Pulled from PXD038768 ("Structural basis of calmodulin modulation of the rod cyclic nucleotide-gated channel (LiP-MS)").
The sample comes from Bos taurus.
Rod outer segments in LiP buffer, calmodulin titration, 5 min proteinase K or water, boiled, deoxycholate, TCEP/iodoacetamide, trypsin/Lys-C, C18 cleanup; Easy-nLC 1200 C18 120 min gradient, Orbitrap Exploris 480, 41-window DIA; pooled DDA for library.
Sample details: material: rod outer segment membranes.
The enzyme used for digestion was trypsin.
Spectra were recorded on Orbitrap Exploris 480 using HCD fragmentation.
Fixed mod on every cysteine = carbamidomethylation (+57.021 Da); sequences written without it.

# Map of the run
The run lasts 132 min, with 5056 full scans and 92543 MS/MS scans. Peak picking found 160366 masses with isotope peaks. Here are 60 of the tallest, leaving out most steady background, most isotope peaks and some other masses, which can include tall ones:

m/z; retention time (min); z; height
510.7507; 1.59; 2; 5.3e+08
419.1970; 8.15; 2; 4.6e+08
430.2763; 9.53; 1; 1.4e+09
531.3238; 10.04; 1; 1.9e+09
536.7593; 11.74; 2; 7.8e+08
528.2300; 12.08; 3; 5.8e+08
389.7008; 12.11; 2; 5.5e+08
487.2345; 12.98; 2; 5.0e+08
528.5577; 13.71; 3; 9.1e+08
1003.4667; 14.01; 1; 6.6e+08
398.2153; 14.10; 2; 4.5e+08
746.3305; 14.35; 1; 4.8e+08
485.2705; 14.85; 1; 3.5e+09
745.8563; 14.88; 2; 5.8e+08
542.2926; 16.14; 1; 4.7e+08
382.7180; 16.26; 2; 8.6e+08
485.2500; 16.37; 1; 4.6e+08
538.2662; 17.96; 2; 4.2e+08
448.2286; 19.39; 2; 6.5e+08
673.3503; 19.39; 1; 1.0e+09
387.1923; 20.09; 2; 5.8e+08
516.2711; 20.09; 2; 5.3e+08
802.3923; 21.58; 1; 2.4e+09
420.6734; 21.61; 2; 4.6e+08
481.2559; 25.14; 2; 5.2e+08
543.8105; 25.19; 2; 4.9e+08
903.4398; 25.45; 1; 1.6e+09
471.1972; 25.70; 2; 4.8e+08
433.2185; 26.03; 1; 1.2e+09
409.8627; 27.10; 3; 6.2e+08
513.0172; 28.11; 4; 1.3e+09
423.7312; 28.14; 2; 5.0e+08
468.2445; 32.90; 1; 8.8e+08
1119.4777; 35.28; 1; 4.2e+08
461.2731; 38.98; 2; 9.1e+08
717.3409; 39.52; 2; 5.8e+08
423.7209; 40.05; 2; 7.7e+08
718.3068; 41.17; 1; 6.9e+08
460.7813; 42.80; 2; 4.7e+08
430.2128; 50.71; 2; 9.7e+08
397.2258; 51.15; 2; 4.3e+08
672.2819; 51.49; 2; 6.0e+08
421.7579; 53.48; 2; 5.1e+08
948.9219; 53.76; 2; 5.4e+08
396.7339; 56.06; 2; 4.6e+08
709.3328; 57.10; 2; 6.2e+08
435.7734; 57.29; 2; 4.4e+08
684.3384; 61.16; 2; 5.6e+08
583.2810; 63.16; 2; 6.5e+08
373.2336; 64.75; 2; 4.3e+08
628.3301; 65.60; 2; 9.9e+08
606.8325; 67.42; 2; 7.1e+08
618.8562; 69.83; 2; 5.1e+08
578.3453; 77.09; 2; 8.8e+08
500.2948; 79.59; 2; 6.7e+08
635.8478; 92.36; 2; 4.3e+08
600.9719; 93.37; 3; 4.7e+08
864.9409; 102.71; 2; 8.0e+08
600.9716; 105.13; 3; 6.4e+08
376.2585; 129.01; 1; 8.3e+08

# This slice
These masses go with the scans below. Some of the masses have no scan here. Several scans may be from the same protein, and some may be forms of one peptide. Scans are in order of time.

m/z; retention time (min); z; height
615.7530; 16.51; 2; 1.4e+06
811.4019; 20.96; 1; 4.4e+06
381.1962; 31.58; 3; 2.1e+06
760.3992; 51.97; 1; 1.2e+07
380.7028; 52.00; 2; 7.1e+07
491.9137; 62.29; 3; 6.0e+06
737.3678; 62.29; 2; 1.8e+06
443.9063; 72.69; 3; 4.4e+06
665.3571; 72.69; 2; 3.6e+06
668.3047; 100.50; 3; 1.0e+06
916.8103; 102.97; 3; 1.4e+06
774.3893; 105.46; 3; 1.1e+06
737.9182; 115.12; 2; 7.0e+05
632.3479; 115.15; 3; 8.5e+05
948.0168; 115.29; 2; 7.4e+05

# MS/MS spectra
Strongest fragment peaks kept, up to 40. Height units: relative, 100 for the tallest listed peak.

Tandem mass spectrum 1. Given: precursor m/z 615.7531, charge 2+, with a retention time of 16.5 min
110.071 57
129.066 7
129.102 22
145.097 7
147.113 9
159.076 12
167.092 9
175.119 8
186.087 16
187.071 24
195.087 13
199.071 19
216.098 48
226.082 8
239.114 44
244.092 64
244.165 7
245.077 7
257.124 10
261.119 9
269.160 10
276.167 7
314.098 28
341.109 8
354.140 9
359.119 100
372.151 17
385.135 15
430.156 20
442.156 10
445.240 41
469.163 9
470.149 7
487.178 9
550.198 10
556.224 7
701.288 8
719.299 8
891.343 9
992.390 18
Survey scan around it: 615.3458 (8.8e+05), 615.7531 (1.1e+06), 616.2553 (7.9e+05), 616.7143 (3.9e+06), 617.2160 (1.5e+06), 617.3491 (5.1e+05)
Ion assignments: 269.16 is y(2) +HL, 891.34 is y(7), 992.39 is y(8) +T, 239.11 is b(2) +TH, 556.22 is y(9)-H2O++, 110.07 is Imm-H
Best match: THTTCSCNHL (likely)
Source protein: Adhesion G protein-coupled receptor L3 (ADGRL3, O97827), if the peptide is right

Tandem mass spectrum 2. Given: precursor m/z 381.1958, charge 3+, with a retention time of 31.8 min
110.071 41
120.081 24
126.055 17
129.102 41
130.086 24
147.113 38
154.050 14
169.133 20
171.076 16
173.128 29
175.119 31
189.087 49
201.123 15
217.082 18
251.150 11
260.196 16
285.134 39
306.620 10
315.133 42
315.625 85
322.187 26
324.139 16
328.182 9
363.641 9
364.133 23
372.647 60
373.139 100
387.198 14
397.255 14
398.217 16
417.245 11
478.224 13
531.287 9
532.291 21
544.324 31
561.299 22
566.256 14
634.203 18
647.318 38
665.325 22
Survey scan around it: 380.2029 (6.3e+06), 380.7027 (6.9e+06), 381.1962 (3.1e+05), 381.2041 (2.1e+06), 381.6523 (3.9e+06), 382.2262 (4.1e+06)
Ion assignments: 147.11 is y(1) +K, 260.20 is y(2) +L, 201.12 is b(2) +LS, 129.10 is y(1)-H2O, 130.09 is y(1)-NH3, 173.13 is a(2)
Best match: LSPENEPDLK (long shot) or KIDFHNPDR (long shot)

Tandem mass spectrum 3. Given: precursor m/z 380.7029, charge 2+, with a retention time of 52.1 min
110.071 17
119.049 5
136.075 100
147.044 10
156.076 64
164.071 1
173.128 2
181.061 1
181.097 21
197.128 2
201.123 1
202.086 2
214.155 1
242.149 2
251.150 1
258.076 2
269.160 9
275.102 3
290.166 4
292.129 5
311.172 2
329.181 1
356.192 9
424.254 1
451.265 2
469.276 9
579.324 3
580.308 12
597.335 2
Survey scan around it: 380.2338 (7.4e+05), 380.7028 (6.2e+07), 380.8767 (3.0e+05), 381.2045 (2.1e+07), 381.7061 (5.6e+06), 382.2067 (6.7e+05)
Ion assignments: 156.08 is y(1) +H, 269.16 is y(2) +L, 469.28 is y(4) +SL, 597.34 is y(6) +GA, 292.13 is b(3) +YGA, 251.15 is y(2)-H2O, 451.27 is y(4)-H2O, 579.32 is y(6)-H2O, 290.17 is y(6)-H2O++, 173.13 is int. SL-CO, 201.12 is int. SL, 329.18 is int. GASL, 110.07 is Imm-H, 136.08 is Imm-Y
Best match: YGASLLH (very likely)
Source protein: Unconventional myosin-XVIIIa (MYO18A, A0AAA9S813)

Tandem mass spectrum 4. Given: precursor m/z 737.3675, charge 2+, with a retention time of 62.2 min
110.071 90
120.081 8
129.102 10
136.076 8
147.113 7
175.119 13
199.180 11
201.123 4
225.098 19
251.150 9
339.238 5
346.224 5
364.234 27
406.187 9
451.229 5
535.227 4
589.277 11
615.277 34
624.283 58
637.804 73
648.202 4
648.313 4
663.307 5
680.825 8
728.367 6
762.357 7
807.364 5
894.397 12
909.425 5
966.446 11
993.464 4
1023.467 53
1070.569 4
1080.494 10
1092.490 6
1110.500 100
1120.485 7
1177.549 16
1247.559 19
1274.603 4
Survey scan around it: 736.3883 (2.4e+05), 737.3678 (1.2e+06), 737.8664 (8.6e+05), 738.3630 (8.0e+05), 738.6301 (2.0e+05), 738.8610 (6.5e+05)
Ion assignments: 175.12 is y(1) +R, 406.19 is y(3) +AC, 535.23 is y(4) +E, 648.31 is y(5) +L, 762.36 is y(6) +N, 909.43 is y(7) +F, 966.45 is y(8) +G, 1023.47 is y(9) +G, 1110.50 is y(10) +S, 1247.56 is y(11) +H, 624.28 is y(11)++, 680.83 is y(12)++ +L, 364.23 is b(3) +ILH, 1092.49 is y(10)-H2O, 615.28 is y(11)-H2O++, 346.22 is b(3)-H2O, 199.18 is a(2), 728.37 is parent-H2O++, 225.10 is int. HS, 251.15 is int. LH, 110.07 is Imm-H, 120.08 is Imm-F
Best match: ILHSGGFNLEACR (near certain)
Source protein: G protein subunit alpha z (RSPH14, G3N0K2)
Likely also present: VTPPSVSGSPDFER/2 at m/z 737.86, with 201.12 is b(2), 451.23 is y(3), 663.31 is y(5), 807.36 is y(7), 894.40 is y(8), 993.46 is y(9), 1080.49 is y(10), 1177.55 is y(11), 1274.60 is y(12)

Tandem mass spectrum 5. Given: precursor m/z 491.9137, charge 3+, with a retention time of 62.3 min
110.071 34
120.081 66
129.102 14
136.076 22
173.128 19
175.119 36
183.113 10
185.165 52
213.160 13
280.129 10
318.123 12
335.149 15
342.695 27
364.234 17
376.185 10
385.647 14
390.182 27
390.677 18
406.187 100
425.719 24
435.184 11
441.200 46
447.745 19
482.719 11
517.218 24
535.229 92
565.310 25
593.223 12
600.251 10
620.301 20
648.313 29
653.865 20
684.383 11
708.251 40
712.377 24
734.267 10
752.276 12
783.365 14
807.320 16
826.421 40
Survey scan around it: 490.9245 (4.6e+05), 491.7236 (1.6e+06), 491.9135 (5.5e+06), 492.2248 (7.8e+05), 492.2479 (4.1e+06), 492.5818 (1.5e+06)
Same neutral mass as scan 4, in a different charge state and at about the same time. Shared peaks include scan 4's b(3), y(1), y(3), y(4) and y(5).
Ion assignments: 175.12 is y(1) +R, 335.15 is y(2) +C, 406.19 is y(3) +A, 535.23 is y(4) +E, 648.31 is y(5) +L, 364.23 is b(3) +ILH, 565.31 is b(6) +SGG, 712.38 is b(7) +F, 826.42 is b(8) +N, 318.12 is y(2)-NH3, 517.22 is y(4)-H2O, 684.38 is a(7), 110.07 is Imm-H, 120.08 is Imm-F
Best match: ILHSGGFNLEACR (near certain)
Source protein: G protein subunit alpha z (RSPH14, G3N0K2)

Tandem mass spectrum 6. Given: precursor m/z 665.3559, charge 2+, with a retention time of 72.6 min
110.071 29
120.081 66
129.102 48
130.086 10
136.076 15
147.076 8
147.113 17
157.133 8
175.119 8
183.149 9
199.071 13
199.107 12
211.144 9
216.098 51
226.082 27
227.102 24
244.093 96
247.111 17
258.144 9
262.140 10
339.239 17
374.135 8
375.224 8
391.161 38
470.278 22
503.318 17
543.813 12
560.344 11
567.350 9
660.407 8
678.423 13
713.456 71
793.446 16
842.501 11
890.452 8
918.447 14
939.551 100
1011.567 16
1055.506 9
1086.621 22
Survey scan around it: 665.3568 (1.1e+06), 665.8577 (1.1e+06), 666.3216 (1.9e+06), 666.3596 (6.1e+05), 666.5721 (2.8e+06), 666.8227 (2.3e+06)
Ion assignments: 147.11 is y(1) +K, 262.14 is y(2) +D, 375.22 is y(3) +L, 503.32 is y(4) +K, 713.46 is y(6) +PI, 842.50 is y(7) +E, 939.55 is y(8) +P, 470.28 is y(8)++, 1086.62 is y(9) +F, 543.81 is y(9)++, 244.09 is b(2) +NE, 391.16 is b(3) +F, 129.10 is y(1)-H2O, 130.09 is y(1)-NH3, 226.08 is b(2)-H2O, 374.14 is b(3)-NH3, 216.10 is a(2), 183.15 is int. PI-CO, 199.11 is int. PE-CO, 211.14 is int. PI, 227.10 is int. PE, 339.24 is int. PIK, 567.35 is int. PIKLD, 120.08 is Imm-F
Best match: NEFPEPIKLDK (near certain)
Source protein: Ras-related protein Rab-7a (RAB7A, Q3T0F5)

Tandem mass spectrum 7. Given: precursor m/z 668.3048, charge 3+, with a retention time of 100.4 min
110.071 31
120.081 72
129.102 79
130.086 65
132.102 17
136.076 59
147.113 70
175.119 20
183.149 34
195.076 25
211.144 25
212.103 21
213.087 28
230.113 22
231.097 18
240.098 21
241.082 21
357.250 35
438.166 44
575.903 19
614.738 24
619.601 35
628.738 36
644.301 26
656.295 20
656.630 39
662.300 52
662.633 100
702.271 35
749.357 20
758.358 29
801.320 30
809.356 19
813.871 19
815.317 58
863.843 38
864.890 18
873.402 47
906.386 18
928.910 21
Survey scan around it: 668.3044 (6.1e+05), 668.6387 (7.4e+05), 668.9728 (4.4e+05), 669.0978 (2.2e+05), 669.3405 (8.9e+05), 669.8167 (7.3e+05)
Ion assignments: 147.11 is y(1) +K, 357.25 is y(3) +PI, 644.30 is y(10)++, 758.36 is y(12)++ +VE, 873.40 is y(14)++ +TE, 129.10 is y(1)-H2O, 130.09 is y(1)-NH3, 749.36 is y(12)-H2O++, 813.87 is y(13)-H2O++, 864.89 is y(14)-NH3++, 928.91 is y(15)-H2O++, 240.10 is b(2)-H2O, 241.08 is b(2)-NH3, 230.11 is a(2), 662.30 is parent-H2O+++, 662.63 is parent-NH3+++, 183.15 is int. PI-CO, 211.14 is int. PI, 213.09 is int. ET-H2O, 231.10 is int. ET, 120.08 is Imm-F, 136.08 is Imm-Y
Best match: QETEVELYNEFPEPIK + a calcium ion in place of two protons (+37.947 Da) (site open) (toss-up)
Source protein: Ras-related protein Rab-7a (RAB7A, Q3T0F5), if the peptide is right

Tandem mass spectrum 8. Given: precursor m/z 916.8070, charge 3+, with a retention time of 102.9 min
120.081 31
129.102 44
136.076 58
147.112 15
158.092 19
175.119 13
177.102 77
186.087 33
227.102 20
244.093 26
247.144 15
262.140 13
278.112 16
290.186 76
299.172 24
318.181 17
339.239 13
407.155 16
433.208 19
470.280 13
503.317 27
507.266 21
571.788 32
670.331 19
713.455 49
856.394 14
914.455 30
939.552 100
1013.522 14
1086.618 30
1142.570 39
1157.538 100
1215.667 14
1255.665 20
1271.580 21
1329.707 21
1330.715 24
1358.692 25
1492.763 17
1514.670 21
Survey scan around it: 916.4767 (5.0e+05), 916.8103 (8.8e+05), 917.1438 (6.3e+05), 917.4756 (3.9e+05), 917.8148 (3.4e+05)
Ion assignments: 147.11 is y(1) +K, 262.14 is y(2) +D, 503.32 is y(4) +KL, 713.46 is y(6) +PI, 939.55 is y(8) +PE, 470.28 is y(8)++, 1086.62 is y(9) +F, 1215.67 is y(10) +E, 1329.71 is y(11) +N, 1492.76 is y(12) +Y, 186.09 is b(2) +NA, 299.17 is b(3) +L, 914.46 is b(8), 1013.52 is b(9) +V, 507.27 is b(9)++, 1142.57 is b(10) +E, 571.79 is b(10)++, 1255.67 is b(11) +L, 129.10 is y(1)-H2O, 158.09 is a(2), 227.10 is int. PE, 244.09 is int. NE, 278.11 is int. YN, 339.24 is int. PIK, 407.16 is int. YNE, 120.08 is Imm-F, 136.08 is Imm-Y, 1330.72 is y(11) 13C
Best match: NALKQETEVELYNEFPEPIKLDK as its M+1 isotope (very likely)
Source protein: Ras-related protein Rab-7a (RAB7A, Q3T0F5)

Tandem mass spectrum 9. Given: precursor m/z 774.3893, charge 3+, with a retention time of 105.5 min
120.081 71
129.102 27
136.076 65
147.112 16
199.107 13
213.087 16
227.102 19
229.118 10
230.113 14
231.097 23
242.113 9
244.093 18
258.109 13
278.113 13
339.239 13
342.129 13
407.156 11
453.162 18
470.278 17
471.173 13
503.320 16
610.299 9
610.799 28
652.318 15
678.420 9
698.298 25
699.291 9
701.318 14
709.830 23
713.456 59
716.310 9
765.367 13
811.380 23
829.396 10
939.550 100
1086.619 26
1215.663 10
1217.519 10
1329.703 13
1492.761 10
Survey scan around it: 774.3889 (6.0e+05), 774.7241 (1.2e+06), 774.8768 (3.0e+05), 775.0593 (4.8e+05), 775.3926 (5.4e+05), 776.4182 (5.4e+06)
Against scan 6, the neutral mass is about 991.45 Da heavier. The peaks in common include scan 6's y(1), y(4), y(6), y(8), y(8)++ and y(9).
Ion assignments: 147.11 is y(1) +K, 503.32 is y(4) +KLD, 713.46 is y(6) +PI, 939.55 is y(8) +PE, 470.28 is y(8)++, 1086.62 is y(9) +F, 1215.66 is y(10) +E, 1329.70 is y(11) +N, 1492.76 is y(12) +Y, 258.11 is b(2) +QE, 716.31 is b(6), 829.40 is b(7) +L, 129.10 is y(1)-H2O, 342.13 is b(3)-NH3, 471.17 is b(4)-NH3, 698.30 is b(6)-H2O, 811.38 is b(7)-H2O, 230.11 is a(2), 199.11 is int. PE-CO, 213.09 is int. ET-H2O, 227.10 is int. PE, 229.12 is int. EV, 231.10 is int. ET, 244.09 is int. NE, 278.11 is int. YN, 339.24 is int. PIK, 407.16 is int. YNE, 678.42 is int. PEPIKL, 120.08 is Imm-F, 136.08 is Imm-Y
Best match: QETEVELYNEFPEPIKLDK (near certain)
Source protein: Ras-related protein Rab-7a (RAB7A, Q3T0F5)

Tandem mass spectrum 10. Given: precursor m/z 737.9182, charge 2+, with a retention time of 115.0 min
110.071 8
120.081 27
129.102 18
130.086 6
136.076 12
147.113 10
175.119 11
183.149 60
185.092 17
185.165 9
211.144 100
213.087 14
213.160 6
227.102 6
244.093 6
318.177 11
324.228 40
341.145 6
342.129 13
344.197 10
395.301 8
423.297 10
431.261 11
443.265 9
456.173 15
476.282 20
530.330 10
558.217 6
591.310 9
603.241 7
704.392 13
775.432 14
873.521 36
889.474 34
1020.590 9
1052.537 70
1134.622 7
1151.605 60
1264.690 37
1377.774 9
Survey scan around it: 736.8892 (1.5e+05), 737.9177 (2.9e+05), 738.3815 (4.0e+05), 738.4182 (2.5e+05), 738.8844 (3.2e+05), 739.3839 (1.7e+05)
Ion assignments: 175.12 is y(1) +R, 476.28 is y(4) +SLT, 591.31 is y(5) +D, 704.39 is y(6) +I, 775.43 is y(7) +A, 889.47 is y(8) +N, 1052.54 is y(9) +Y, 1151.61 is y(10) +V, 1264.69 is y(11) +I, 1377.77 is y(12) +L, 211.14 is b(2) +PL, 324.23 is b(3) +I, 423.30 is b(4) +V, 183.15 is a(2), 395.30 is a(4), 185.17 is int. IV-CO, 213.16 is int. IV, 136.08 is Imm-Y
Best match: PLIVYNAIDSLTR (near certain)
Source protein: G protein subunit alpha z (RSPH14, G3N0K2)

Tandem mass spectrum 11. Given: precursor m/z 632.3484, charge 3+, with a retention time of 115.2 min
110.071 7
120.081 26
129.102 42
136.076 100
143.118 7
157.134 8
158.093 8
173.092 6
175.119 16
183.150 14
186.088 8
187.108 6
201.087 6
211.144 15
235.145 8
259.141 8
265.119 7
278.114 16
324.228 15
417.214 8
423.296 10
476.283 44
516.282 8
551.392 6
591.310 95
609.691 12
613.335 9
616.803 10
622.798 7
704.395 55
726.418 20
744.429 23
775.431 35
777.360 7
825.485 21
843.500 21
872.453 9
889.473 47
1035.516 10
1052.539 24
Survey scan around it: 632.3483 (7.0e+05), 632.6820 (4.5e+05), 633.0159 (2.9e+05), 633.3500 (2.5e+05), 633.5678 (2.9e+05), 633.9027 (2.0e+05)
Against scan 10, this peptide measures about 420.20 Da heavier. The peaks in common include scan 10's y(1), y(4), y(5), y(6), y(7), y(8) and y(9). Moved by the same mass: scan 10's b(3) to 744.43 (b(6) here), b(4) to 843.50 (b(7) here).
Ion assignments: 175.12 is y(1) +R, 476.28 is y(4) +SLT, 591.31 is y(5) +D, 704.40 is y(6) +I, 775.43 is y(7) +A, 889.47 is y(8) +N, 1052.54 is y(9) +Y, 744.43 is b(6), 843.50 is b(7) +V, 158.09 is y(1)-NH3, 259.14 is y(2)-NH3, 872.45 is y(8)-NH3, 1035.52 is y(9)-NH3, 613.34 is b(5)-H2O, 726.42 is b(6)-H2O, 825.49 is b(7)-H2O, 265.12 is a(2), 183.15 is int. PL-CO, 186.09 is int. NA, 211.14 is int. PL, 278.11 is int. YN, 324.23 is int. PLI, 423.30 is int. PLIV, 136.08 is Imm-Y
Best match: EYKPLIVYNAIDSLTR (near certain)
Source protein: G protein subunit alpha z (RSPH14, G3N0K2)

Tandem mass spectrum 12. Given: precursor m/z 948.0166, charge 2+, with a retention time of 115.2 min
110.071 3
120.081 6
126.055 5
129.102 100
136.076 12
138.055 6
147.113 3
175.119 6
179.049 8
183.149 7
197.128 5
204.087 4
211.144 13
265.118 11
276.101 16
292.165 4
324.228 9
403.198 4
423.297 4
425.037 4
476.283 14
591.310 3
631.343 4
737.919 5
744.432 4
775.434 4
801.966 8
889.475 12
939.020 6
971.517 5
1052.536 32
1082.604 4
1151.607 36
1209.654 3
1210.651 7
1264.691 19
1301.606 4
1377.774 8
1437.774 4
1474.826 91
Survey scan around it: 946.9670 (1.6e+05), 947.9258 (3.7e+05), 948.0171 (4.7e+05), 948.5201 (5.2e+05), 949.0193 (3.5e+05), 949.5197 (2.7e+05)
Same neutral mass as scan 11, at another charge and at about the same time. The peaks in common include scan 11's b(6), y(1), y(4), y(5), y(7), y(8) and y(9).
Ion assignments: 175.12 is y(1) +R, 476.28 is y(4) +SLT, 591.31 is y(5) +D, 775.43 is y(7) +AI, 889.48 is y(8) +N, 1052.54 is y(9) +Y, 1151.61 is y(10) +V, 1264.69 is y(11) +I, 1377.77 is y(12) +L, 1474.83 is y(13) +P, 737.92 is y(13)++, 801.97 is y(14)++ +K, 631.34 is b(5), 744.43 is b(6) +I, 403.20 is b(3)-H2O, 265.12 is a(2), 939.02 is parent-H2O++, 183.15 is int. PL-CO, 211.14 is int. PL, 292.17 is int. YK, 324.23 is int. PLI, 423.30 is int. PLIV, 136.08 is Imm-Y
Best match: EYKPLIVYNAIDSLTR (near certain)
Source protein: G protein subunit alpha z (RSPH14, G3N0K2)

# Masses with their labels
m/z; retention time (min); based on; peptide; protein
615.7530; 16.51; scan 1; THTTCSCNHL (uncertain); ADGRL3, if the peptide is right
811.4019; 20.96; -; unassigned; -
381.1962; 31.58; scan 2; LSPENEPDLK (only a guess); -
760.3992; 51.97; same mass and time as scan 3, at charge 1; YGASLLH; MYO18A
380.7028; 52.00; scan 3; YGASLLH; MYO18A
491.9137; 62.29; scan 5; ILHSGGFNLEACR; RSPH14
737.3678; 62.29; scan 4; ILHSGGFNLEACR; RSPH14
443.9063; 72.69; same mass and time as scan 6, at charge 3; NEFPEPIKLDK; RAB7A
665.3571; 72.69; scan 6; NEFPEPIKLDK; RAB7A
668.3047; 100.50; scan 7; QETEVELYNEFPEPIK with a calcium ion in place of two protons (+37.947 Da); the site is not settled (only a guess); RAB7A, if the peptide is right
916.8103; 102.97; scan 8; NALKQETEVELYNEFPEPIKLDK as its M+1 isotope; RAB7A
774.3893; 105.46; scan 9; QETEVELYNEFPEPIKLDK; RAB7A
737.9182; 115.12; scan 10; PLIVYNAIDSLTR; RSPH14
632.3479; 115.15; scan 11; EYKPLIVYNAIDSLTR; RSPH14
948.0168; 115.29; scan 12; EYKPLIVYNAIDSLTR; RSPH14

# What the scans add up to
- Scans 4, 5, 10, 11 and 12: 3 peptides of G protein subunit alpha z (RSPH14, G3N0K2). These scans cover residues 55-83 of its 355 residues.
- Scans 6, 8 and 9: 3 peptides of Ras-related protein Rab-7a (RAB7A, Q3T0F5). These scans cover residues 172-194 of its 207 residues. Scan 7 may belong here too.